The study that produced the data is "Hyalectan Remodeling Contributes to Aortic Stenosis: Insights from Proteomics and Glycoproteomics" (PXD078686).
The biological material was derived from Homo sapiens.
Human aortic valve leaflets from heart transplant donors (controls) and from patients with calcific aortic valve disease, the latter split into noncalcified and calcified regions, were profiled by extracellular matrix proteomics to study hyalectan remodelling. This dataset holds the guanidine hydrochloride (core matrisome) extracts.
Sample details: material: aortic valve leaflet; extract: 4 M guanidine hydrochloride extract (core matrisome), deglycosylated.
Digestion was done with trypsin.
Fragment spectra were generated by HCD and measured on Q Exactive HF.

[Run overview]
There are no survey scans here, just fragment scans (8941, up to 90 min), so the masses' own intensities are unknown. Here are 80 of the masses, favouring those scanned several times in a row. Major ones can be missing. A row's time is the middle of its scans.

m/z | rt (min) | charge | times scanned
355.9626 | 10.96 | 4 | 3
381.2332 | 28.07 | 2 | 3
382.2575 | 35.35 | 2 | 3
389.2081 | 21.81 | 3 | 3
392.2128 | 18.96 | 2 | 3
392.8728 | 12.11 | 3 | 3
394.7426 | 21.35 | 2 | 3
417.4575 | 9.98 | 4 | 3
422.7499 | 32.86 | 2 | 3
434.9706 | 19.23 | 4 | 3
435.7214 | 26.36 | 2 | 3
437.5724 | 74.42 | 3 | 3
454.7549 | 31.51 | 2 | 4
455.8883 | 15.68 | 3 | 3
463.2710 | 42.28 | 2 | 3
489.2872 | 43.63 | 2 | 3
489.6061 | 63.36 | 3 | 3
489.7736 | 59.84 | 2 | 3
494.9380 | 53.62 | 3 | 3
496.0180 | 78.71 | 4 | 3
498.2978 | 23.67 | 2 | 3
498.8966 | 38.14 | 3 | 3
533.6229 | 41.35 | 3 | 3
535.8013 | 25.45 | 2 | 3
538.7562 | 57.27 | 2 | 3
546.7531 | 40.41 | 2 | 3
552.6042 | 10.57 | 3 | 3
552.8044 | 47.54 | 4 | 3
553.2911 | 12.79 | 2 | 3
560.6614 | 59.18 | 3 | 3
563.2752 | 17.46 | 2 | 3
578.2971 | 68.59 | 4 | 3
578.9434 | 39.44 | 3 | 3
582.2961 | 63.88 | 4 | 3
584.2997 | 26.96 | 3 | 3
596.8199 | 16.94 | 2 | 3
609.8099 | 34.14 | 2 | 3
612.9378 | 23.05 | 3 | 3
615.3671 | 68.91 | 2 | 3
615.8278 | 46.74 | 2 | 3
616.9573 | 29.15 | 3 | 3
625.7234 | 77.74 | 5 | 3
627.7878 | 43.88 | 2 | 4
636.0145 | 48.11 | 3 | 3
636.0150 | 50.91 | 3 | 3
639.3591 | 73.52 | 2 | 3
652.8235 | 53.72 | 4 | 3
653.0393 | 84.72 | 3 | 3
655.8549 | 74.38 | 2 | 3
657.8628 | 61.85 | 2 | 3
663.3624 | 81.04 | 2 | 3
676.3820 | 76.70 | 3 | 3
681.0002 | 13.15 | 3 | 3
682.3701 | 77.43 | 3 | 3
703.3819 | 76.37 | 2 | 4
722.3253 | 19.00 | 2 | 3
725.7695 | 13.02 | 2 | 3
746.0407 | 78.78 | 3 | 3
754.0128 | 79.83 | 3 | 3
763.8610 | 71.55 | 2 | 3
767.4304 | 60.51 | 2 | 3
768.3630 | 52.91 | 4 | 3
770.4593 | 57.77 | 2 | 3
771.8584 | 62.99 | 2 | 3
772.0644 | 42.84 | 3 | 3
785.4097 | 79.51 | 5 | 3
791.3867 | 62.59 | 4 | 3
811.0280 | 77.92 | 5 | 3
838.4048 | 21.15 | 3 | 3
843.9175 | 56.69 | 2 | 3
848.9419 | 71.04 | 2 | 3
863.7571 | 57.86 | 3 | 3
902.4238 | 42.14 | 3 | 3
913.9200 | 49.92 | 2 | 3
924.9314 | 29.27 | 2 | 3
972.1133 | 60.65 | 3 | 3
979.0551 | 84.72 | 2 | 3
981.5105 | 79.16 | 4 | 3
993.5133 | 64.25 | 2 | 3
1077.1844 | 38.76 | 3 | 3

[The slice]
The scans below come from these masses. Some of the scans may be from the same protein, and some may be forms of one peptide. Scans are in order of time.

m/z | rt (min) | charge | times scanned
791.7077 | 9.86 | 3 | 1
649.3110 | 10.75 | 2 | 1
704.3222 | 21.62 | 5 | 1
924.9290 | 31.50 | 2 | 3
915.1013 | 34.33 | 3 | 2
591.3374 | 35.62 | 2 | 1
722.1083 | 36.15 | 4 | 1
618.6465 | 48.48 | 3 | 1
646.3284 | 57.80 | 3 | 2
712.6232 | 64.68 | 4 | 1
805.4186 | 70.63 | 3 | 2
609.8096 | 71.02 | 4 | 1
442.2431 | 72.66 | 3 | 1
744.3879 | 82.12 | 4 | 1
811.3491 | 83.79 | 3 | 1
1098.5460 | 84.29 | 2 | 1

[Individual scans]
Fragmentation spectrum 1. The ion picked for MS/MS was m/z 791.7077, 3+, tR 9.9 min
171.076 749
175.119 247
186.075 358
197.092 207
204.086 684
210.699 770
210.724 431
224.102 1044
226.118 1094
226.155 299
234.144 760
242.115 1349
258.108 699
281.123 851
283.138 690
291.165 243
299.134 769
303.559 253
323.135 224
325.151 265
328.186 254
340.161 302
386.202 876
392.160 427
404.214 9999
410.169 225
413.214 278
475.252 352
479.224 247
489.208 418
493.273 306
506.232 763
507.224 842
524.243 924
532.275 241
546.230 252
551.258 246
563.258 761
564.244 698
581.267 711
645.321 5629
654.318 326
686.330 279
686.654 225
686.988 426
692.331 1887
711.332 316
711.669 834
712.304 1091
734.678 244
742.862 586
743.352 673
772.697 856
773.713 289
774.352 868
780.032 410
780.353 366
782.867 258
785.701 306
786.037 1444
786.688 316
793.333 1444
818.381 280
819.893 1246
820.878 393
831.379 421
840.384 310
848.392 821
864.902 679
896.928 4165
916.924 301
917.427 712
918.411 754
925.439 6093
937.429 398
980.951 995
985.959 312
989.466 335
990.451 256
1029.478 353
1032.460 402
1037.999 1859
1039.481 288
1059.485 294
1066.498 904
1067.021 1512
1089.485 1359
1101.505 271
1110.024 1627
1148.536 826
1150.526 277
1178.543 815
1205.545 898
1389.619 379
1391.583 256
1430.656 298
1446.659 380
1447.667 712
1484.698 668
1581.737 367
Fragment ions: 234.14 is y2 +SK, 291.17 is y3 +G, 404.21 is y4 +P[Oxidation], 475.25 is y5 +A, 532.28 is y6 +G, 645.32 is y7 +P[Oxidation], 774.35 is y8 +E, 831.38 is y9 +G, 918.41 is y10 +S, 1032.46 is y11 +N, 1089.49 is y12 +G, 686.33 is y15^2+ +GPK, 1484.70 is y16 +P[Oxidation], 742.86 is y16^2+, 1581.74 is y17 +P, 819.89 is y18^2+ +G, 848.39 is y19^2+ +G, 896.93 is y20^2+ +P, 925.44 is y21^2+ +G, 989.47 is y22^2+ +Q, 1038.00 is y23^2+ +P, 1066.50 is y24^2+ +G, 1110.02 is y25^2+ +S, 772.70 is y26^3+ +P, 242.12 is b3 +GPS, 299.13 is b4 +G, 524.24 is b6 +PQ, 581.27 is b7 +G, 1059.49 is b13, 864.90 is b20^2+, 386.20 is y4-H2O, 782.87 is y17-NH3^2+, 916.92 is y21-NH3^2+, 980.95 is y22-NH3^2+, 1029.48 is y23-NH3^2+, 1101.51 is y25-NH3^2+, 224.10 is b3-H2O, 281.12 is b4-H2O, 506.23 is b6-H2O, 507.22 is b6-NH3, 563.26 is b7-H2O, 564.24 is b7-NH3, 785.70 is p-H2O^3+, 786.04 is p-NH3^3+, 171.08 is internal-P[Oxidation]G, 226.12 is internal-PQ, 226.16 is internal-PK, 258.11 is internal-P[Oxidation]GS, 283.14 is internal-GPQ, 325.15 is internal-GGPP[Oxidation], 340.16 is internal-GPQG, 479.22 is internal-PGGPP[Oxidation]G, 493.27 is internal-PP[Oxidation]GPK
Interpretation: GPSGPQGPGGPP[Oxidation]GPKGNSGEP[Oxidation]GAP[Oxidation]GSK 0.90
Protein: Collagen alpha-1(I) chain (COL1A1, P02452)

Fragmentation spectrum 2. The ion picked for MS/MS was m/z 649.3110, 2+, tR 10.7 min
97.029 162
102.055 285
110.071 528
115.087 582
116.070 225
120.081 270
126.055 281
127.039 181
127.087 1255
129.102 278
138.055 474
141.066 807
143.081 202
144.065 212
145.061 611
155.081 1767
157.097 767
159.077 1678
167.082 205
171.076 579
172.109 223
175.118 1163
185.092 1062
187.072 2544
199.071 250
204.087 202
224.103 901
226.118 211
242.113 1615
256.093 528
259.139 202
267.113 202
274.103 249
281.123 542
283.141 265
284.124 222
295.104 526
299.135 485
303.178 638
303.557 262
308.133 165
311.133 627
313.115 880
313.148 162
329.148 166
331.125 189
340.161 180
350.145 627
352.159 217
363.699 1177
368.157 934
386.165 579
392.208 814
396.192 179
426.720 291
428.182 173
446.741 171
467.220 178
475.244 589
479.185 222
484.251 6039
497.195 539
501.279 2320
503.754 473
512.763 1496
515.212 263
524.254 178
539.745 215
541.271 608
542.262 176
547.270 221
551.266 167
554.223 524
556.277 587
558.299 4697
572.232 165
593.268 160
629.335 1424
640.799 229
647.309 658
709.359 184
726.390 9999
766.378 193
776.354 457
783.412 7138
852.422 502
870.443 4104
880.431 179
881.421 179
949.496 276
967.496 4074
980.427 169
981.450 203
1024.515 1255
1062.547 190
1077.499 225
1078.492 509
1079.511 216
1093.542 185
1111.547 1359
Fragment ions: 175.12 is y1 +R, 303.18 is y3 +GA, 501.28 is y5 +PT, 558.30 is y6 +G, 629.34 is y7 +A, 726.39 is y8 +P, 363.70 is y8^2+, 783.41 is y9 +G, 392.21 is y9^2+, 870.44 is y10 +S, 967.50 is y11 +P, 484.25 is y11^2+, 1024.52 is y12 +G, 512.76 is y12^2+, 1111.55 is y13 +S, 556.28 is y13^2+, 187.07 is b2 +GE, 274.10 is b3 +S, 331.13 is b4 +G, 428.18 is b5 +P, 515.21 is b6 +S, 572.23 is b7 +G, 541.27 is y6-NH3, 709.36 is y8-NH3, 766.38 is y9-NH3, 426.72 is y10-H2O^2+, 475.24 is y11-H2O^2+, 503.75 is y12-H2O^2+, 1093.54 is y13-H2O, 547.27 is y13-H2O^2+, 256.09 is b3-H2O, 313.12 is b4-H2O, 497.20 is b6-H2O, 554.22 is b7-H2O, 159.08 is a2, 640.80 is p-NH3^2+, 127.09 is internal-GP-CO, 145.06 is internal-SG, 155.08 is internal-GP, 157.10 is internal-PS-CO, 167.08 is internal-PS-H2O, 185.09 is internal-PS, 224.10 is internal-SGP-H2O, 226.12 is internal-GPA, 242.11 is internal-SGP, 283.14 is internal-GPAG, 299.14 is internal-GPSG, 313.15 is internal-SGPA, 329.15 is internal-SGPS, 102.06 is immonium E
Interpretation: GESGPSGPAGPTGAR 0.99
Protein: Collagen alpha-1(I) chain (COL1A1, P02452)

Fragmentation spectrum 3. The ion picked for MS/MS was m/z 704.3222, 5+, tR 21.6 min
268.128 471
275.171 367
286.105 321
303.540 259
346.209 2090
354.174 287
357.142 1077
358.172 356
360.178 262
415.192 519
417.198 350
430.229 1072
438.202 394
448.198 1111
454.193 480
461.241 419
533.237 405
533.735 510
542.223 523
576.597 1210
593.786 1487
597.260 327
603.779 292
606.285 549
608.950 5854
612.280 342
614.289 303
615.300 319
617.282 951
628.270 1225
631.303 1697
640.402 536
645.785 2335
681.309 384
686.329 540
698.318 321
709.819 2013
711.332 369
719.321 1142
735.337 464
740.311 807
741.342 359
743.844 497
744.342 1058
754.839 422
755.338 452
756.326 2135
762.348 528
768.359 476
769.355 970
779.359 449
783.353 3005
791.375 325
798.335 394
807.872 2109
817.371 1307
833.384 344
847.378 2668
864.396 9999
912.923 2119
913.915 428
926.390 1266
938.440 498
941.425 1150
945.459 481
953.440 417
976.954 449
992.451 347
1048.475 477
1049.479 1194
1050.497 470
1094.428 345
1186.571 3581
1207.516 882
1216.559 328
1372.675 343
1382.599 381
Fragment ions: 275.17 is y3 +GAK, 346.21 is y4 +A, 461.24 is y5 +D, 631.30 is y7 +P[Oxidation]G, 817.37 is y9 +GE, 945.46 is y10 +K, 1186.57 is y13 +P[Oxidation]GA, 593.79 is y13^2+, 686.33 is y15^2+ +GQ, 743.84 is y16^2+ +D, 779.36 is y17^2+ +A, 807.87 is y18^2+ +G, 864.40 is y19^2+ +P[Oxidation], 576.60 is y19^3+, 912.92 is y20^2+ +P, 608.95 is y20^3+, 941.43 is y21^2+ +G, 976.95 is y22^2+ +A, 1050.50 is y23^2+ +F, 756.33 is b8, 926.39 is b10 +P[Oxidation]G, 597.26 is b13^2+ +PP[Oxidation]G, 645.79 is b14^2+ +P, 681.31 is b15^2+ +A, 709.82 is b16^2+ +G, 783.35 is b17^2+ +F, 847.38 is b19^2+ +AG, 735.34 is y16-NH3^2+, 268.13 is internal-P[Oxidation]GP, 286.11 is internal-P[Oxidation]GD, 357.14 is internal-AP[Oxidation]GD, 438.20 is internal-P[Oxidation]GPP[Oxidation]G, 454.19 is internal-PP[Oxidation]GAD, 542.22 is internal-P[Oxidation]GADGQ, 628.27 is internal-P[Oxidation]GDRGE
Interpretation: GAP[Oxidation]GDRGEP[Oxidation]GPP[Oxidation]GPAGFAGPP[Oxidation]GADGQP[Oxidation]GAKGEP[Oxidation]GDAGAK 0.65
Protein: Collagen alpha-1(I) chain (COL1A1, P02452), if the peptide is right

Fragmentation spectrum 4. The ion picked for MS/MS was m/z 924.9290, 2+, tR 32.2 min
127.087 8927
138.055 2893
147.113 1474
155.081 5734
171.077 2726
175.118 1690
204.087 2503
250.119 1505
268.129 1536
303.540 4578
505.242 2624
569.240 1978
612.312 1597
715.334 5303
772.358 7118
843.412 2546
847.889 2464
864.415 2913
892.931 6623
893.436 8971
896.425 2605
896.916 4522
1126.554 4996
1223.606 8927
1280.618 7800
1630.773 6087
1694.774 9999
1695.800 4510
Fragment ions: 175.12 is y1 +R, 505.24 is y5, 715.33 is y7 +PP[Oxidation], 772.36 is y8 +G, 843.41 is y9 +A, 1126.55 is y12 +P[Oxidation]GL, 1223.61 is y13 +P, 612.31 is y13^2+, 1280.62 is y14 +G, 1694.77 is y18, 847.89 is y18^2+, 896.43 is y19^2+ +P, 155.08 is b2 +GP, 268.13 is b3 +P[Oxidation], 569.24 is b6 +GPM[Oxidation], 1630.77 is y18-CH4SO, 864.42 is y19-CH4SO^2+, 250.12 is b3-H2O, 127.09 is a2, 892.93 is p-CH4SO^2+, 171.08 is internal-P[Oxidation]G, 893.44 is p-CH4SO^2+ 13C
Interpretation: GPP[Oxidation]GPM[Oxidation]GPP[Oxidation]GLAGPP[Oxidation]GESGR 0.45; alternatively GPP[Oxidation]GP[Oxidation]MGPP[Oxidation]GLAGPP[Oxidation]GESGR 0.20
Same sequence; the site is what is uncertain.
Protein: Collagen alpha-1(I) chain (COL1A1, P02452), if the peptide is right

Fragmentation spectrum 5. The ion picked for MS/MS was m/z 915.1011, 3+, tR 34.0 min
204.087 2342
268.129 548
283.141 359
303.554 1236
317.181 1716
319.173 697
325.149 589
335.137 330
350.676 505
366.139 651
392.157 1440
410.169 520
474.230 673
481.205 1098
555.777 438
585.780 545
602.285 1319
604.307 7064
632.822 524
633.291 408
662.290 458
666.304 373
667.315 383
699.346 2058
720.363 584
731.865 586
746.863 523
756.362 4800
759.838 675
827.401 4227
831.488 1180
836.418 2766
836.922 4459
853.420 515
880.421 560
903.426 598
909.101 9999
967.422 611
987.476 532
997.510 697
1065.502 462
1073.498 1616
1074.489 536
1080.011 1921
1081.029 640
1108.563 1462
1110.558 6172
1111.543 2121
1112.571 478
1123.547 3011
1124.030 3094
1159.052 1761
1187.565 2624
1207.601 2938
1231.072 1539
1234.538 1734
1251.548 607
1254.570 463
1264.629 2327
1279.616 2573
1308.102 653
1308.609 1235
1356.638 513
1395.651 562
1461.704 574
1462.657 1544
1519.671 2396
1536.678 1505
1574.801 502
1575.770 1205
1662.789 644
Fragment ions: 319.17 is y3 +SGR, 602.29 is y6 +PGE, 699.35 is y7 +P, 756.36 is y8 +G, 827.40 is y9 +A, 997.51 is y11 +GL, 1110.56 is y12 +P[Oxidation], 555.78 is y12^2+, 1207.60 is y13 +P, 604.31 is y13^2+, 1264.63 is y14 +G, 632.82 is y14^2+, 1395.65 is y15 +M, 746.86 is y16^2+ +P, 1662.79 is y18 +P[Oxidation]G, 880.42 is y19^2+ +P, 1080.01 is y23^2+, 1123.55 is y24^2+ +S, 1159.05 is y25^2+ +A, 1187.57 is y26^2+ +G, 1231.07 is y27^2+ +S, 1279.62 is y28^2+ +P, 1308.10 is y29^2+ +G, 283.14 is b3 +QGP, 1251.55 is b14, 1536.68 is b17 +PMG, 410.17 is b5-NH3, 481.21 is b6-NH3, 967.42 is b11-NH3, 1234.54 is b14-NH3, 666.30 is b15-NH3^2+, 1462.66 is b16-NH3, 1519.67 is b17-NH3, 759.84 is b17-H2O^2+, 909.10 is p-H2O^3+, 268.13 is internal-GPP[Oxidation], 325.15 is internal-GPP[Oxidation]G, 1308.61 is y29^2+ 13C
Interpretation: QGPSGASGERGPP[Oxidation]GPMGPP[Oxidation]GLAGPPGESGR 0.70
Protein: Collagen alpha-1(I) chain (COL1A1, P02452), if the peptide is right

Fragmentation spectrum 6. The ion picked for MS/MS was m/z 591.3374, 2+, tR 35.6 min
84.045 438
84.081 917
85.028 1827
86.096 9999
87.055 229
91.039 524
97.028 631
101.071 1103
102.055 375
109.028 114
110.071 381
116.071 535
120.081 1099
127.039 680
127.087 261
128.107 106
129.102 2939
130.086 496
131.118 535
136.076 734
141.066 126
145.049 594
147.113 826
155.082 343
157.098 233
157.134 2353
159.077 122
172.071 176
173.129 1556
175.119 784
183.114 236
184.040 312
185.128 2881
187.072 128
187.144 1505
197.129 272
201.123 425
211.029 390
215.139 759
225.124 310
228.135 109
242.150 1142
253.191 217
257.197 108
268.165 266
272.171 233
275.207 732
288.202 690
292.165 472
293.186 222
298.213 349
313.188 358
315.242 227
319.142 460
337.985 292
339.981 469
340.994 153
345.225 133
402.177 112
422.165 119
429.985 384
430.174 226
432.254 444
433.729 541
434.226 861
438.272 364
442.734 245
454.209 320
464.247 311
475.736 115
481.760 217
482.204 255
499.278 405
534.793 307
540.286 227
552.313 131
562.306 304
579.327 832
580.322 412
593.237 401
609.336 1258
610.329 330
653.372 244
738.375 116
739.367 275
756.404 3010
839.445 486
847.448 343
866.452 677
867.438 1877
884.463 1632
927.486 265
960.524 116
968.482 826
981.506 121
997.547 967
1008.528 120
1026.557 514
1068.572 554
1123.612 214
Fragment ions: 147.11 is y1 +K, 275.21 is y2 +K, 438.27 is y3 +Y, 552.31 is y4 +N, 609.34 is y5 +G, 756.40 is y6 +F, 884.46 is y7 +Q, 442.73 is y7^2+, 997.55 is y8 +I, 499.28 is y8^2+, 534.79 is y9^2+ +A, 185.13 is b2 +LA, 298.21 is b3 +I, 129.10 is y1-H2O, 130.09 is y1-NH3, 257.20 is y2-H2O, 867.44 is y7-NH3, 434.23 is y7-NH3^2+, 157.13 is a2, 172.07 is internal-GN, 242.15 is internal-IQ, 292.17 is internal-YK, 313.19 is internal-AIQ, 319.14 is internal-FGN, 482.20 is internal-FGNY, 84.05 is immonium Q-NH3, 84.08 is immonium K-NH3, 86.10 is immonium L/I, 87.06 is immonium N, 101.07 is immonium Q, 120.08 is immonium F, 136.08 is immonium Y
Interpretation: LAIQFGNYKK 0.99
Protein: Biglycan (BGN, P21810)

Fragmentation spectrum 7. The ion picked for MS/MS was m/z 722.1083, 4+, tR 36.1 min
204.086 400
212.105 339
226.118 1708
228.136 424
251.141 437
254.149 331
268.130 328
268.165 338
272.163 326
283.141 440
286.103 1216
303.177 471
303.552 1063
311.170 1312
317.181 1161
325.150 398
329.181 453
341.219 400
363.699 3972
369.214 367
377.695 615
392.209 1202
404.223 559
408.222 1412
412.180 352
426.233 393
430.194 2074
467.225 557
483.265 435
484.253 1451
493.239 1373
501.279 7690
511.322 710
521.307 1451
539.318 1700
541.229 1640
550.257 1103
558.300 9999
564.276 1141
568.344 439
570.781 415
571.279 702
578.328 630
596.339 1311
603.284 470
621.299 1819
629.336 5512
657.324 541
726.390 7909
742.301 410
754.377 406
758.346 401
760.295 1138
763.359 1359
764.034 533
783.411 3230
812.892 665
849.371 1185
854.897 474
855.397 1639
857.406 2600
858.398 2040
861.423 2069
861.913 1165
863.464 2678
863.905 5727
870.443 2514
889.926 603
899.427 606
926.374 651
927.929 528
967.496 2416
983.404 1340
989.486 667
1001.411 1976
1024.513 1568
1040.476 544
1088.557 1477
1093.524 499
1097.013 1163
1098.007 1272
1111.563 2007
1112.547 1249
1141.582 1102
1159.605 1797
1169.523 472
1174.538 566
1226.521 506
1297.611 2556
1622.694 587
Fragment ions: no assignments
Interpretation: no reliable match

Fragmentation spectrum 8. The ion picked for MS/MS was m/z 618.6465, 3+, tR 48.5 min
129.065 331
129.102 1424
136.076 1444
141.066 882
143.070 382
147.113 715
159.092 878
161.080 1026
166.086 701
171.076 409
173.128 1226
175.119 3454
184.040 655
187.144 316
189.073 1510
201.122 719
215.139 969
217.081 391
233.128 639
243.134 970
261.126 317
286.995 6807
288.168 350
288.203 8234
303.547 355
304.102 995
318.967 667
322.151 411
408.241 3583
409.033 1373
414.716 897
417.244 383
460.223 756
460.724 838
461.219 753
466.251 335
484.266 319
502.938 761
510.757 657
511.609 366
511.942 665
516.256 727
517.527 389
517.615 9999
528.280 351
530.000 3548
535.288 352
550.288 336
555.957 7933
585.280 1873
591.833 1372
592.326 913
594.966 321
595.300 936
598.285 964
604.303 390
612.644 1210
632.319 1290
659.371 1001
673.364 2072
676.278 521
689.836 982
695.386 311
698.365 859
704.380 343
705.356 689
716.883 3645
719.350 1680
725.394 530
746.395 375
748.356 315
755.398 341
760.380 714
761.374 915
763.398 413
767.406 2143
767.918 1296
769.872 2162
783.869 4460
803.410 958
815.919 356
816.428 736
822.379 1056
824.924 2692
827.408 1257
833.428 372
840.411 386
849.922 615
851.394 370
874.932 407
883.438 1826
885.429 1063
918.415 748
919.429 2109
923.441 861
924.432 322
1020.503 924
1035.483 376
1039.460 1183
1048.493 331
Fragment ions: 175.12 is y1 +R, 288.20 is y2 +I, 417.24 is y3 +E, 659.37 is y5 +IE, 408.24 is y6^2+ +R, 725.39 is y11^2+, 517.62 is y12^3+ +T, 833.43 is y13^2+ +D, 555.96 is y13^3+, 528.28 is y4-H2O, 535.29 is y8-NH3^2+, 591.83 is y9-NH3^2+, 673.36 is y10-NH3^2+, 716.88 is y11-NH3^2+, 767.41 is y12-NH3^2+, 824.92 is y13-NH3^2+, 136.08 is immonium Y
Interpretation: AN[Deamidated]DTSYIRDRIEEIR via the M+2 peak 0.90
Protein: Mimecan (OGN, P20774)

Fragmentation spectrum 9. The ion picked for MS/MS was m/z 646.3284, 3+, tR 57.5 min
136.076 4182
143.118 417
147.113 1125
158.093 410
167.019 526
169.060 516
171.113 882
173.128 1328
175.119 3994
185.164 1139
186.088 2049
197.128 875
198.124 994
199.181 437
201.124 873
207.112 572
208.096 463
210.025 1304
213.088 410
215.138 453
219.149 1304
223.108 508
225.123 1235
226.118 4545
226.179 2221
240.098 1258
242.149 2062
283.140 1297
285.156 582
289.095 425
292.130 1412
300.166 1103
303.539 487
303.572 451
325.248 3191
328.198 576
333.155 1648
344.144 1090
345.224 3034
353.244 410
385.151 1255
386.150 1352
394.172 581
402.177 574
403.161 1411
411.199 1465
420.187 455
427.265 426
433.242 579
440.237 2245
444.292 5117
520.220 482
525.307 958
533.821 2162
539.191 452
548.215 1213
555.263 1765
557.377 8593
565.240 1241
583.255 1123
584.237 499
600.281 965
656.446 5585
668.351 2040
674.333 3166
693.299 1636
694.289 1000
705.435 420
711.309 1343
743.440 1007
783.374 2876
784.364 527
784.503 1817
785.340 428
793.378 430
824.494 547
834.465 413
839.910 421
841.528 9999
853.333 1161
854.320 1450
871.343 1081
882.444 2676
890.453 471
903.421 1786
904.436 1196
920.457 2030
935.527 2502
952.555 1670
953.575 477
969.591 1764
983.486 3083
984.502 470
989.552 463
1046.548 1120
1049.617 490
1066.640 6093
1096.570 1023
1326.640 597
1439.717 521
Fragment ions: 175.12 is y1 +R, 345.22 is y3 +AV, 444.29 is y4 +V, 557.38 is y5 +I, 656.45 is y6 +V, 784.50 is y7 +Q, 841.53 is y8 +G, 969.59 is y9 +Q, 1066.64 is y10 +P, 533.82 is y10^2+, 186.09 is b2 +QG, 333.16 is b3 +F, 420.19 is b4 +S, 583.26 is b5 +Y, 711.31 is b6 +Q, 871.34 is b7 +C[Carbamidomethyl], 328.20 is y3-NH3, 427.27 is y4-NH3, 824.49 is y8-NH3, 952.56 is y9-NH3, 1049.62 is y10-NH3, 525.31 is y10-NH3^2+, 169.06 is b2-NH3, 402.18 is b4-H2O, 403.16 is b4-NH3, 565.24 is b5-H2O, 693.30 is b6-H2O, 694.29 is b6-NH3, 853.33 is b7-H2O, 854.32 is b7-NH3, 158.09 is a2, 143.12 is internal-VA-CO, 171.11 is internal-VA, 198.12 is internal-PQ-CO, 226.12 is internal-PQ, 283.14 is internal-PQG, 285.16 is internal-GQV, 289.10 is internal-QC[Carbamidomethyl], 292.13 is internal-YQ, 386.15 is internal-QC[Carbamidomethyl]P, 411.20 is internal-PQGQ, 539.19 is internal-SYQC[Carbamidomethyl], 136.08 is immonium Y
Interpretation: QGFSYQC[Carbamidomethyl]PQGQVIVAVR 0.99
Protein: Dermatopontin (DPT, Q07507)

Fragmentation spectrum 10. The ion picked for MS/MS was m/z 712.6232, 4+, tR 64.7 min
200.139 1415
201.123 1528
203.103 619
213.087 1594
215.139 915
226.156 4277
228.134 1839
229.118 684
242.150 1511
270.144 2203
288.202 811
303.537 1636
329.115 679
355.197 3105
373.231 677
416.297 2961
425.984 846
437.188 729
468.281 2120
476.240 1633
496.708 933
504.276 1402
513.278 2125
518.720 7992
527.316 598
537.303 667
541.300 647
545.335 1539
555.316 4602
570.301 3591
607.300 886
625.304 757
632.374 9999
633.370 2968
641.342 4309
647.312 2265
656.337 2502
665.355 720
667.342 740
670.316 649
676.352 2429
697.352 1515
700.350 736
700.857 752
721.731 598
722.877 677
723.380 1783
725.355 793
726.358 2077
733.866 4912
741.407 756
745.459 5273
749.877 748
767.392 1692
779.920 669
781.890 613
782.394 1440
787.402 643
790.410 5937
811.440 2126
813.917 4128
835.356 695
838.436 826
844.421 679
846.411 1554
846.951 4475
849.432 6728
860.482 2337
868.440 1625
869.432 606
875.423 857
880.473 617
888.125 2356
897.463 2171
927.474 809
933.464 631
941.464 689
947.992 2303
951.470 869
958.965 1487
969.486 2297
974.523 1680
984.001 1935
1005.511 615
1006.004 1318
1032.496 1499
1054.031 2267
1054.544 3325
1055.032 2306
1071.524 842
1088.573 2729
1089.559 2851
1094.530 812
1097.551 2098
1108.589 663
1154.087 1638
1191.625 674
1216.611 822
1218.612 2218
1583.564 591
Fragment ions: 416.30 is y3 +LRK, 545.34 is y4 +E, 632.37 is y5 +S, 745.46 is y6 +I, 373.23 is y6^2+, 860.48 is y7 +D, 974.52 is y8 +N, 1088.57 is y9 +N, 1216.61 is y10 +Q, 665.36 is y11^2+ +L, 733.87 is y12^2+ +D[Cation:Na], 790.41 is y13^2+ +L, 846.95 is y14^2+ +L, 897.46 is y15^2+ +T, 947.99 is y16^2+ +T, 1005.51 is y17^2+ +D, 1054.03 is y18^2+ +P, 1097.55 is y19^2+ +S, 1154.09 is y20^2+ +I, 1218.61 is y21^2+ +E, 541.30 is b5, 741.41 is b7 +IS, 1054.54 is b10 +PDT, 880.47 is b16^2+, 200.14 is y3-NH3^2+, 1071.52 is y9-NH3, 725.36 is y12-NH3^2+, 781.89 is y13-NH3^2+, 838.44 is y14-NH3^2+, 355.20 is internal-PKE, 468.28 is internal-PKEI, 555.32 is internal-PKEIS, 1006.00 is y17^2+ 13C
Interpretation: SVPKEISPDTTLLDLQNNDISELRK, carrying a sodium ion in place of a proton (+21.982 Da) at an undetermined site 0.90
Protein: Biglycan (BGN, P21810)

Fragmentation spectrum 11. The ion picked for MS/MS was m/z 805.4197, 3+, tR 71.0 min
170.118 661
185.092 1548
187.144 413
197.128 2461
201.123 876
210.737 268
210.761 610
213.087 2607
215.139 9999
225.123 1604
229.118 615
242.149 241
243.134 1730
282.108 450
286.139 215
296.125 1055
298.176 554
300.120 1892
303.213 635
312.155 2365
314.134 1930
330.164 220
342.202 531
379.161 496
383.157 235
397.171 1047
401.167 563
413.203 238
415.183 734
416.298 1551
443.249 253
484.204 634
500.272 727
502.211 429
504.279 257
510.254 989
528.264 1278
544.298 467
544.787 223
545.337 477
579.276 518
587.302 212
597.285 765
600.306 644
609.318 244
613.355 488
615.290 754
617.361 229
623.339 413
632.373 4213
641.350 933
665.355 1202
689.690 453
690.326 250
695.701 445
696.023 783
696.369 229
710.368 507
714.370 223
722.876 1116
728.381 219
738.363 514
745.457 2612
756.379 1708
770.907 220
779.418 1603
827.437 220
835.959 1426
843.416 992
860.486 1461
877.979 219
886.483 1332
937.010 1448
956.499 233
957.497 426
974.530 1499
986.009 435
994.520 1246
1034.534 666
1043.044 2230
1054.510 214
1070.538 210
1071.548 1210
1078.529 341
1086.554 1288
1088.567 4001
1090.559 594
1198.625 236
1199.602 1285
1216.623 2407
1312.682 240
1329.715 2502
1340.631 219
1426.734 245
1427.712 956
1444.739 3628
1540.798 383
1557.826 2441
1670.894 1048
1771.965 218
Relative to scan 10, the neutral mass is about 433.23 Da lighter. The peaks in common include scan 10's y4, y5, y6, y7, y8, y9, y10 and y11^2+.
Fragment ions: 303.21 is y2 +RK, 416.30 is y3 +L, 545.34 is y4 +E, 632.37 is y5 +S, 745.46 is y6 +I, 860.49 is y7 +D, 974.53 is y8 +N, 1088.57 is y9 +N, 544.79 is y9^2+, 1216.62 is y10 +Q, 1329.72 is y11 +L, 665.36 is y11^2+, 1444.74 is y12 +D, 722.88 is y12^2+, 1557.83 is y13 +L, 779.42 is y13^2+, 1670.89 is y14 +L, 835.96 is y14^2+, 1771.97 is y15 +T, 886.48 is y15^2+, 937.01 is y16^2+ +T, 994.52 is y17^2+ +D, 1043.04 is y18^2+ +P, 695.70 is y18^3+, 1086.55 is y19^2+ +S, 243.13 is b2 +EI, 330.16 is b3 +S, 1198.63 is b11, 957.50 is y8-NH3, 1071.55 is y9-NH3, 1199.60 is y10-NH3, 600.31 is y10-NH3^2+, 1312.68 is y11-NH3, 1426.73 is y12-H2O, 1427.71 is y12-NH3, 714.37 is y12-NH3^2+, 1540.80 is y13-NH3, 770.91 is y13-NH3^2+, 827.44 is y14-NH3^2+, 877.98 is y15-NH3^2+, 986.01 is y17-NH3^2+, 1034.53 is y18-NH3^2+, 225.12 is b2-H2O, 312.16 is b3-H2O, 215.14 is a2, 185.09 is internal-SP, 201.12 is internal-IS, 213.09 is internal-PD, 229.12 is internal-LD, 242.15 is internal-LQ, 282.11 is internal-SPD-H2O, 296.13 is internal-PDT-H2O, 298.18 is internal-ISP, 300.12 is internal-SPD, 314.13 is internal-PDT, 342.20 is internal-LLD, 401.17 is internal-SPDT, 413.20 is internal-ISPD, 415.18 is internal-PDTT, 443.25 is internal-TLLD, 528.26 is internal-PDTTL, 641.35 is internal-PDTTLL
Interpretation: EISPDTTLLDLQNNDISELRK 0.99
Protein: Biglycan (BGN, P21810)

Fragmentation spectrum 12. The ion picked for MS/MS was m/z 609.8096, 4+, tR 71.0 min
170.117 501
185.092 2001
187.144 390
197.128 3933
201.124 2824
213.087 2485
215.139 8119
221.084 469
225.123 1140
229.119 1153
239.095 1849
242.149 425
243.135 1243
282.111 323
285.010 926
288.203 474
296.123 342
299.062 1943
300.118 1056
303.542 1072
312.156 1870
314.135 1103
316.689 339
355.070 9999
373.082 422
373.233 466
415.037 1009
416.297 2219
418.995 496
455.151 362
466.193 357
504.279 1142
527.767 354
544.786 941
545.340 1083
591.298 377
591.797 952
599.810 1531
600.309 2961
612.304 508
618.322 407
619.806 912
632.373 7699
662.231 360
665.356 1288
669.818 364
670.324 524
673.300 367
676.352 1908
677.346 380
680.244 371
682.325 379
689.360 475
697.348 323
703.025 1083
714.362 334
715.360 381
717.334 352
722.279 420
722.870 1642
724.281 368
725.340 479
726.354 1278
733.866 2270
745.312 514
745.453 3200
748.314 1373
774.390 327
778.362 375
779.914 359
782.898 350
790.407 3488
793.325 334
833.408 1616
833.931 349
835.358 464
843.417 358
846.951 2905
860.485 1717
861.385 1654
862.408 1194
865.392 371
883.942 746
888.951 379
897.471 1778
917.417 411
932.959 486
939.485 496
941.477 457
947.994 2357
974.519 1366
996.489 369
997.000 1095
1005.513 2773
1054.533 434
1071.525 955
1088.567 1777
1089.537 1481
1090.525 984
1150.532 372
Compared with scan 11, the neutral mass is about 21.97 Da heavier. Recurring here: that scan's y4, y5, y6, y7, y8, y9, y9^2+ and y11^2+. Moved by the same mass, divided by the ion's charge: scan 11's y12^2+ to 733.87, y13^2+ to 790.41, y14^2+ to 846.95, y15^2+ to 897.47, y16^2+ to 947.99.
Fragment ions: 416.30 is y3 +LRK, 545.34 is y4 +E, 632.37 is y5 +S, 316.69 is y5^2+, 745.45 is y6 +I, 373.23 is y6^2+, 860.49 is y7 +D, 974.52 is y8 +N, 1088.57 is y9 +N, 544.79 is y9^2+, 665.36 is y11^2+ +LQ, 733.87 is y12^2+ +D[Cation:Na], 790.41 is y13^2+ +L, 846.95 is y14^2+ +L, 897.47 is y15^2+ +T, 947.99 is y16^2+ +T, 1005.51 is y17^2+ +D, 703.03 is y18^3+ +P, 243.14 is b2 +EI, 1071.53 is y9-NH3, 599.81 is y10-H2O^2+, 600.31 is y10-NH3^2+, 725.34 is y12-NH3^2+, 888.95 is y15-NH3^2+, 939.49 is y16-NH3^2+, 996.49 is y17-H2O^2+, 997.00 is y17-NH3^2+, 225.12 is b2-H2O, 312.16 is b3-H2O, 215.14 is a2, 185.09 is internal-SP, 201.12 is internal-IS, 213.09 is internal-PD, 229.12 is internal-DI, 242.15 is internal-LQ, 282.11 is internal-SPD-H2O, 296.12 is internal-PDT-H2O, 300.12 is internal-SPD, 314.14 is internal-PDT
Interpretation: EISPDTTLLDLQNNDISELRK + a sodium ion in place of a proton (+21.982 Da) (site open) 0.90
Protein: Biglycan (BGN, P21810)

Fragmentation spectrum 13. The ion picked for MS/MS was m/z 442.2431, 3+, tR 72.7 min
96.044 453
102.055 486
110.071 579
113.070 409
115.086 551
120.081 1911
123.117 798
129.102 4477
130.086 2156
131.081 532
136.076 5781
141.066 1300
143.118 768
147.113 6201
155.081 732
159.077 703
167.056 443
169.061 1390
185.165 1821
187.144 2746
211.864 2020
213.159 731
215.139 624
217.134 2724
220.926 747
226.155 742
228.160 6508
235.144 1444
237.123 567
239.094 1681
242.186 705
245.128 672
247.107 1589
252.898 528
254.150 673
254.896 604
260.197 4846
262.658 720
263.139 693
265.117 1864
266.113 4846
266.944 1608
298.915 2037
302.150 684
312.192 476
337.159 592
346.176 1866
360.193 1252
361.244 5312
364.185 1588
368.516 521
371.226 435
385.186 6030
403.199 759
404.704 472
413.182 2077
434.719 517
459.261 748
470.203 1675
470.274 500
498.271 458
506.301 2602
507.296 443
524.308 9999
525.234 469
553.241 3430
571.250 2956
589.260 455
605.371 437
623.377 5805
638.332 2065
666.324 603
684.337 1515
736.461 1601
Fragment ions: 147.11 is y1 +K, 260.20 is y2 +I, 361.24 is y3 +T, 524.31 is y4 +Y, 262.66 is y4^2+, 623.38 is y5 +V, 312.19 is y5^2+, 736.46 is y6 +L, 589.26 is b6, 129.10 is y1-H2O, 130.09 is y1-NH3, 242.19 is y2-H2O, 506.30 is y4-H2O, 605.37 is y5-H2O, 169.06 is b2-H2O, 266.11 is b3-H2O, 413.18 is b4-H2O, 470.20 is b5-H2O, 571.25 is b6-H2O, 684.34 is b7-H2O, 102.06 is a1, 159.08 is a2, 155.08 is internal-GP, 185.17 is internal-LV-CO, 187.14 is internal-TL-CO, 213.16 is internal-LV, 215.14 is internal-TL, 217.13 is internal-PF-CO, 235.14 is internal-VY-CO, 237.12 is internal-YT-CO, 245.13 is internal-PF, 247.11 is internal-YT-H2O, 263.14 is internal-VY, 265.12 is internal-YT, 302.15 is internal-GPF, 346.18 is internal-VYT-H2O, 364.19 is internal-VYT, 371.23 is internal-GTLV, 403.20 is internal-PFGT, 120.08 is immonium F, 136.08 is immonium Y
Interpretation: EGPFGTLVYTIK 0.99
Protein: Metalloproteinase inhibitor 3 (TIMP3, P35625)

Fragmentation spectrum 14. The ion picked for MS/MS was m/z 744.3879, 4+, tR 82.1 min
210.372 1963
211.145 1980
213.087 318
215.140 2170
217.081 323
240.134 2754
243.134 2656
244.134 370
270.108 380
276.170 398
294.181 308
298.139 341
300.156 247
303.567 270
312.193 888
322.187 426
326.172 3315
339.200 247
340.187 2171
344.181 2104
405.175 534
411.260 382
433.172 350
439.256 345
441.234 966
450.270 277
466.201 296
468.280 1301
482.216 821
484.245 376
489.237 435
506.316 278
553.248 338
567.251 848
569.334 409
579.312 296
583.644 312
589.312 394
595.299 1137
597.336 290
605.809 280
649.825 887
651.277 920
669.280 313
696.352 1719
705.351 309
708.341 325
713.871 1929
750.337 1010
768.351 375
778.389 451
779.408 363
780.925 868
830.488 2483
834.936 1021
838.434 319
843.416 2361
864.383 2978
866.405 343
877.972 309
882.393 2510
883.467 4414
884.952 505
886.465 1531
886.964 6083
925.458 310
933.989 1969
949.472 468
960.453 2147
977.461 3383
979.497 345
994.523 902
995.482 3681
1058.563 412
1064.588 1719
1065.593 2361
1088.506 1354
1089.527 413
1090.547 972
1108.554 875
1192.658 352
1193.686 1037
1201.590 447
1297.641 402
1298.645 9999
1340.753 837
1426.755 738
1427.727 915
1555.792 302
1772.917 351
Fragment ions: 322.19 is y2 +FR, 482.22 is y3 +C[Carbamidomethyl], 595.30 is y4 +L, 696.35 is y5 +T, 843.42 is y6 +F, 886.47 is y22^3+, 217.08 is b2 +ES, 669.28 is b6, 768.35 is b7 +V, 882.39 is b8 +N, 995.48 is b9 +L, 1108.55 is b10 +I, 298.14 is b3-H2O, 651.28 is b6-H2O, 750.34 is b7-H2O, 864.38 is b8-H2O, 977.46 is b9-H2O, 489.24 is b9-H2O^2+, 1090.55 is b10-H2O, 294.18 is internal-ITP-H2O, 312.19 is internal-ITP, 339.20 is internal-PLQ, 340.19 is internal-PLE, 441.23 is internal-TPLE, 466.20 is internal-DHVN, 468.28 is internal-PLEK
Interpretation: ESVTDHVNLITPLEKPLQN[Deamidated]FTLC[Carbamidomethyl]FR via the M+2 peak 0.50; alternatively ESVTDHVNLITPLEKPLQNFTLC[Carbamidomethyl]FR via the M+3 peak 0.20; alternatively ESVTDHVNLITPLEKPLQ[Deamidated]NFTLC[Carbamidomethyl]FR via the M+2 peak 0.20
The 1 Da shift has two readings: isotope or deamidation.
Protein: Serum amyloid P-component (APCS, P02743)

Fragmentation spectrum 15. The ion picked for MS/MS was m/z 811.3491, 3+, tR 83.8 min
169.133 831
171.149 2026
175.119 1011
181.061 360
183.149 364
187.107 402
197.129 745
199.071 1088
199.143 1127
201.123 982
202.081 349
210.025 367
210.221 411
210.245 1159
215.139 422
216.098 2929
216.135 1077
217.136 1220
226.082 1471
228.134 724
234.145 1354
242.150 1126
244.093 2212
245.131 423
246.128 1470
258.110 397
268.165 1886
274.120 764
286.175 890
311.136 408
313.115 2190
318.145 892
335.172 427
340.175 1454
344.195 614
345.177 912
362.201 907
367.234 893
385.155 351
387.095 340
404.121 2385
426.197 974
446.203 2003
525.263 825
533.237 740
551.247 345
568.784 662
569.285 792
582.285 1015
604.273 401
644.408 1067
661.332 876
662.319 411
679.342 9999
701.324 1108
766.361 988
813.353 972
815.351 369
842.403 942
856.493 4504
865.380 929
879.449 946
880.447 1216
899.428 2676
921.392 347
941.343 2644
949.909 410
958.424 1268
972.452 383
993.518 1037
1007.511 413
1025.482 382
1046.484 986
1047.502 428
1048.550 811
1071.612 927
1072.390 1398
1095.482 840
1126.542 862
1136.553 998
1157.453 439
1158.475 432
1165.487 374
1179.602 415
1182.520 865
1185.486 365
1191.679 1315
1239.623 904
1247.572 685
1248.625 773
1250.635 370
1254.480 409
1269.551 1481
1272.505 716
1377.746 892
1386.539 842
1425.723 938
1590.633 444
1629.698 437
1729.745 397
Fragment ions: 234.15 is y2 +SK, 362.20 is y3 +Q, 525.26 is y4 +Y, 582.29 is y5 +G, 679.34 is y6 +P, 340.18 is y6^2+, 842.40 is y7 +Y, 899.43 is y8 +G, 1046.48 is y9 +F, 1247.57 is y11 +SN, 1729.75 is y15, 865.38 is y15^2+, 958.42 is y16^2+ +W, 244.09 is b2 +NE, 404.12 is b3 +C[Carbamidomethyl], 941.34 is b7, 1072.39 is b8 +M, 1185.49 is b9 +L, 1272.51 is b10 +S, 1386.54 is b11 +N, 1590.63 is b13 +FG, 216.14 is y2-H2O, 344.20 is y3-H2O, 345.18 is y3-NH3, 661.33 is y6-H2O, 662.32 is y6-NH3, 949.91 is y16-NH3^2+, 226.08 is b2-H2O, 387.10 is b3-NH3, 1254.48 is b10-H2O, 216.10 is a2, 201.12 is internal-LS, 202.08 is internal-SN, 217.14 is internal-ML-CO, 245.13 is internal-ML, 246.13 is internal-C[Carbamidomethyl]L-CO, 274.12 is internal-C[Carbamidomethyl]L, 318.15 is internal-GYP, 446.20 is internal-PGYQ, 533.24 is internal-PGYQS
Interpretation: NEC[Carbamidomethyl]LWTDMLSNFGYPGYQSK with a sodium ion in place of a proton (+21.982 Da); the site is not settled 0.90
Protein: Metalloproteinase inhibitor 3 (TIMP3, P35625)

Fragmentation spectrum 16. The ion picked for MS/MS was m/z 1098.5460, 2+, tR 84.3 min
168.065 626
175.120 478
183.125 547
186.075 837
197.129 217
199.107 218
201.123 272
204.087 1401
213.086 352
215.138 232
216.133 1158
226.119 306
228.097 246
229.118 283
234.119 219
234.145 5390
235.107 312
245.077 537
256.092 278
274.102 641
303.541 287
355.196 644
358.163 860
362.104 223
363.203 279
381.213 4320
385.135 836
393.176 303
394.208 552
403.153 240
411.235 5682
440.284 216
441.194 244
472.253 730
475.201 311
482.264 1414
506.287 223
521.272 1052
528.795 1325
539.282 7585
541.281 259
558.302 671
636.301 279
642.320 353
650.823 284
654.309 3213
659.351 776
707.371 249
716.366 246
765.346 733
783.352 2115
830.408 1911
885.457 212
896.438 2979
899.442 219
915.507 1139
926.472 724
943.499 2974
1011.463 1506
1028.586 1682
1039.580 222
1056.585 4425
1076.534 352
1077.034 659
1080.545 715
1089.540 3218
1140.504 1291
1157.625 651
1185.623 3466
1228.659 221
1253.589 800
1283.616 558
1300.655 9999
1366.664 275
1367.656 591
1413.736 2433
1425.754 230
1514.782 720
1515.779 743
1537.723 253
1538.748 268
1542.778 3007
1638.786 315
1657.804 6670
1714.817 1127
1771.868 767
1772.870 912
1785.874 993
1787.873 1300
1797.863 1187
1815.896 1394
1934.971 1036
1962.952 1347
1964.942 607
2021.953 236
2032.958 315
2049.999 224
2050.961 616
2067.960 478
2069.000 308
Fragment ions: 234.15 is y2 +SK, 381.21 is y3 +F, 482.26 is y4 +T, 539.28 is y5 +G, 654.31 is y6 +D, 783.35 is y7 +E, 896.44 is y8 +I, 1011.46 is y9 +D, 1140.50 is y10 +E, 1253.59 is y11 +I, 1366.66 is y12 +L, 1638.79 is y15 +TGN, 183.13 is b1 +[Delta:H(2)C(2)]-R, 411.24 is b3 +LD, 558.30 is b4 +F, 659.35 is b5 +T, 716.37 is b6 +G, 830.41 is b7 +N, 943.50 is b8 +L, 1056.59 is b9 +I, 528.80 is b9^2+, 1185.62 is b10 +E, 1300.66 is b11 +D, 650.82 is b11^2+, 1413.74 is b12 +I, 707.37 is b12^2+, 1542.78 is b13 +E, 1657.80 is b14 +D, 1714.82 is b15 +G, 1962.95 is b17 +TF, 216.13 is y2-H2O, 363.20 is y3-H2O, 521.27 is y5-H2O, 636.30 is y6-H2O, 765.35 is y7-H2O, 394.21 is b3-NH3, 541.28 is b4-NH3, 642.32 is b5-NH3, 926.47 is b8-NH3, 1283.62 is b11-NH3, 1797.86 is b16-H2O, 899.44 is b16-H2O^2+, 2032.96 is b18-NH3, 915.51 is a8, 1028.59 is a9, 1157.63 is a10, 1514.78 is a13, 1089.54 is p-H2O^2+, 201.12 is internal-LD-CO, 229.12 is internal-LD, 235.11 is internal-FS, 245.08 is internal-ED, 256.09 is internal-DGT-H2O, 274.10 is internal-DGT, 358.16 is internal-IED, 393.18 is internal-GTFS, 1515.78 is a13 13C
Interpretation: [Delta:H(2)C(2)]-RLDFTGNLIEDIEDGTFSK 0.75
Protein: Mimecan (OGN, P20774), if the peptide is right

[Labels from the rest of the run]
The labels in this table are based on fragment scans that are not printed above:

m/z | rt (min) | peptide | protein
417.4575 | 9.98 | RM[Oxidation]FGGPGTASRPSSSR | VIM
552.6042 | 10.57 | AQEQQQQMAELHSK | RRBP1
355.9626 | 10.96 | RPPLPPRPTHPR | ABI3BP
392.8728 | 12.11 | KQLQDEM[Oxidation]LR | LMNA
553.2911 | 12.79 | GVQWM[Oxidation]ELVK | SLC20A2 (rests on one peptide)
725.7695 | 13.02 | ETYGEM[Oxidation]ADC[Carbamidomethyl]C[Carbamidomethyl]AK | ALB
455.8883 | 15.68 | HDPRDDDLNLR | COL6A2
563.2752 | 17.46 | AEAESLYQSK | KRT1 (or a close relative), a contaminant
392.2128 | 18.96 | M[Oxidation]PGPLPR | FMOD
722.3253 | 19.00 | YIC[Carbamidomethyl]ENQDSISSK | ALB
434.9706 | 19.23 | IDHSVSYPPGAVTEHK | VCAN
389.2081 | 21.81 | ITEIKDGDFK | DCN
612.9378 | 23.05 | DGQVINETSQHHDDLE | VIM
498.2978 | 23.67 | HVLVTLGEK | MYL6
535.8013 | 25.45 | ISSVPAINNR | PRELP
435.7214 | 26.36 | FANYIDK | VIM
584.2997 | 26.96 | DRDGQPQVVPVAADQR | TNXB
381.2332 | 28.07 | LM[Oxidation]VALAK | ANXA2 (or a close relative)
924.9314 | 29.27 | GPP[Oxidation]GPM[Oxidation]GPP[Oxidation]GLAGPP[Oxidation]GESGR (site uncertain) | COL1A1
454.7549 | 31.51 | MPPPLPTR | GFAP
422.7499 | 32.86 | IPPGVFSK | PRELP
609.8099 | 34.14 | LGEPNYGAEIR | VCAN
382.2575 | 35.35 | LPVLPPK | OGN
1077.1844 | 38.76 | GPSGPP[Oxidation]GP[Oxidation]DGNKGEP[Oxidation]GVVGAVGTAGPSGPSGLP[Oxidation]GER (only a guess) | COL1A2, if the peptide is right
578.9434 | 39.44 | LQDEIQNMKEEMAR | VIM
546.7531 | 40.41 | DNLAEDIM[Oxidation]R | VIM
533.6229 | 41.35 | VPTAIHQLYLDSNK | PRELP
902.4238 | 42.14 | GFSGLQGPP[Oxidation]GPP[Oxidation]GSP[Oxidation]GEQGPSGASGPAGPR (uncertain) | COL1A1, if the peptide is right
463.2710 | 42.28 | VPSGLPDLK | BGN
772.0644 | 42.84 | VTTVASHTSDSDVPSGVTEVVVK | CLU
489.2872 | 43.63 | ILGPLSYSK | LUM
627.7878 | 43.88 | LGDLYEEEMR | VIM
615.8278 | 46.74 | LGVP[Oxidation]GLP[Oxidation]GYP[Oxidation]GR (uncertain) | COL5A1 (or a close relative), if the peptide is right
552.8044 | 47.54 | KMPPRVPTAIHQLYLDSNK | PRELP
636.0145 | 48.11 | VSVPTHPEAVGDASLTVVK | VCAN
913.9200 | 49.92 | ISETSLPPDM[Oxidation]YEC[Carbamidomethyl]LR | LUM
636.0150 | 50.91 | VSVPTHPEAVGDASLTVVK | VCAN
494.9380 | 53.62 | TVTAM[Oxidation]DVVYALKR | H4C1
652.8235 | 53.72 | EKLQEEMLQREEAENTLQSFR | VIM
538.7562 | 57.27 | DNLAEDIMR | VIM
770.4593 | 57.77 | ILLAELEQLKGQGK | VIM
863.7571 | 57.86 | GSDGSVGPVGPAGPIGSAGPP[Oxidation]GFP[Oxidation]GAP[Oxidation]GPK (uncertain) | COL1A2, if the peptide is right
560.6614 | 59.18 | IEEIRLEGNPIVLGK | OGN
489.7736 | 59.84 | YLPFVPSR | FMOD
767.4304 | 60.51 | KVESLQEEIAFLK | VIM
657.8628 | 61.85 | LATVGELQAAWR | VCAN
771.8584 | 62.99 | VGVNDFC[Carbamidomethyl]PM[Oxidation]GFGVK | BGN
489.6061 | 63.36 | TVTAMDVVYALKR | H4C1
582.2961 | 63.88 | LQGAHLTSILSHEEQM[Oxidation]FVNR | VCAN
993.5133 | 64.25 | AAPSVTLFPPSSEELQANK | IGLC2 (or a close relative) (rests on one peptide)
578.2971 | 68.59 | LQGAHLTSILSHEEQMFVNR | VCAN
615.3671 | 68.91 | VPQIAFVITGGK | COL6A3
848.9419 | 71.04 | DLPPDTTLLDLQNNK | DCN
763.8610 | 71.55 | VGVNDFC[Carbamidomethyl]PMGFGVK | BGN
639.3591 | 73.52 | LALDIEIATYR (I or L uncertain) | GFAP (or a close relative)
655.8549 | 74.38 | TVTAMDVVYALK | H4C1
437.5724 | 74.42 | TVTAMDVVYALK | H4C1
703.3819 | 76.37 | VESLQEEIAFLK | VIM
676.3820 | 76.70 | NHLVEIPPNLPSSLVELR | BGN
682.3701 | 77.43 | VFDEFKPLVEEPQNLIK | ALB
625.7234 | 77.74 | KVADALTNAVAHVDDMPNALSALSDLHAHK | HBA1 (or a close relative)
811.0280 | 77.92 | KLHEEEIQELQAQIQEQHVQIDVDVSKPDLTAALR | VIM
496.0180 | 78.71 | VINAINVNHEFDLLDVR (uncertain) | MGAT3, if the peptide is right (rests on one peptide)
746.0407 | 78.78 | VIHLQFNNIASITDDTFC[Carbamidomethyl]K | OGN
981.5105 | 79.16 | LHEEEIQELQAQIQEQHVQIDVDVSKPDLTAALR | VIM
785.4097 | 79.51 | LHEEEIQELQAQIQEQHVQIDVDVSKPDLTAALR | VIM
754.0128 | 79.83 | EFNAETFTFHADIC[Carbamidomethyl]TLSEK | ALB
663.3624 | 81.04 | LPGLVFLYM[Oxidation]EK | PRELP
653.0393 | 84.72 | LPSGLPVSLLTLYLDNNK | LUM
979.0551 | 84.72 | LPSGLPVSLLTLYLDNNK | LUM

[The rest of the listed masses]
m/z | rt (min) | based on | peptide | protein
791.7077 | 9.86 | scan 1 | GPSGPQGPGGPP[Oxidation]GPKGNSGEP[Oxidation]GAP[Oxidation]GSK | COL1A1
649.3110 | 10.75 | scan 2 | GESGPSGPAGPTGAR | COL1A1
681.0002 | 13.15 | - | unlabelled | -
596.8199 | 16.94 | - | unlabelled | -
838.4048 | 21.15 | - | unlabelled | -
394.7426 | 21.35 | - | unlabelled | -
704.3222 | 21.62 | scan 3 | GAP[Oxidation]GDRGEP[Oxidation]GPP[Oxidation]GPAGFAGPP[Oxidation]GADGQP[Oxidation]GAKGEP[Oxidation]GDAGAK (uncertain) | COL1A1, if the peptide is right
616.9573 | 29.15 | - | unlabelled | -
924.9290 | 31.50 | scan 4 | GPP[Oxidation]GPM[Oxidation]GPP[Oxidation]GLAGPP[Oxidation]GESGR (only a guess) | COL1A1, if the peptide is right
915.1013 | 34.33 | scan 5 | QGPSGASGERGPP[Oxidation]GPMGPP[Oxidation]GLAGPPGESGR (uncertain) | COL1A1, if the peptide is right
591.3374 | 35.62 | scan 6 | LAIQFGNYKK | BGN
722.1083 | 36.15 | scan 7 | unlabelled | -
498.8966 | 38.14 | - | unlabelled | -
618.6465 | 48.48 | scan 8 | AN[Deamidated]DTSYIRDRIEEIR via the M+2 peak | OGN
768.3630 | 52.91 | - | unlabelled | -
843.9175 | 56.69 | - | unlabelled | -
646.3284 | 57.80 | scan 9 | QGFSYQC[Carbamidomethyl]PQGQVIVAVR | DPT
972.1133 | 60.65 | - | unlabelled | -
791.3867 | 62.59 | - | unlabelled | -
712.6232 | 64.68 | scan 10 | SVPKEISPDTTLLDLQNNDISELRK with a sodium ion in place of a proton (+21.982 Da) (unlocalised) | BGN
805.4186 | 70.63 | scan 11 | EISPDTTLLDLQNNDISELRK | BGN
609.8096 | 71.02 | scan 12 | EISPDTTLLDLQNNDISELRK + a sodium ion in place of a proton (+21.982 Da) (site open) | BGN
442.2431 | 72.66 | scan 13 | EGPFGTLVYTIK | TIMP3
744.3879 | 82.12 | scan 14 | ESVTDHVNLITPLEKPLQN[Deamidated]FTLC[Carbamidomethyl]FR via the M+2 peak (uncertain) | APCS
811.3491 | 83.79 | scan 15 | NEC[Carbamidomethyl]LWTDMLSNFGYPGYQSK with a sodium ion in place of a proton (+21.982 Da) (unlocalised) | TIMP3
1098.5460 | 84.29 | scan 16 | [Delta:H(2)C(2)]-RLDFTGNLIEDIEDGTFSK (uncertain) | OGN, if the peptide is right

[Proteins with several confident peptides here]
- Scans 1 and 2: 2 peptides of Collagen alpha-1(I) chain (COL1A1, P02452). These scans cover residues 416-442 and 782-796 of its 1464 residues. Scans 3, 4 and 5 may belong here too.
- Scans 6, 10, 11 and 12: 3 peptides of Biglycan (BGN, P21810). These scans cover residues 83-107 and 359-368 of its 368 residues.
- Scans 13 and 15: 2 peptides of Metalloproteinase inhibitor 3 (TIMP3, P35625). These scans cover residues 54-65 and 161-180 of its 211 residues.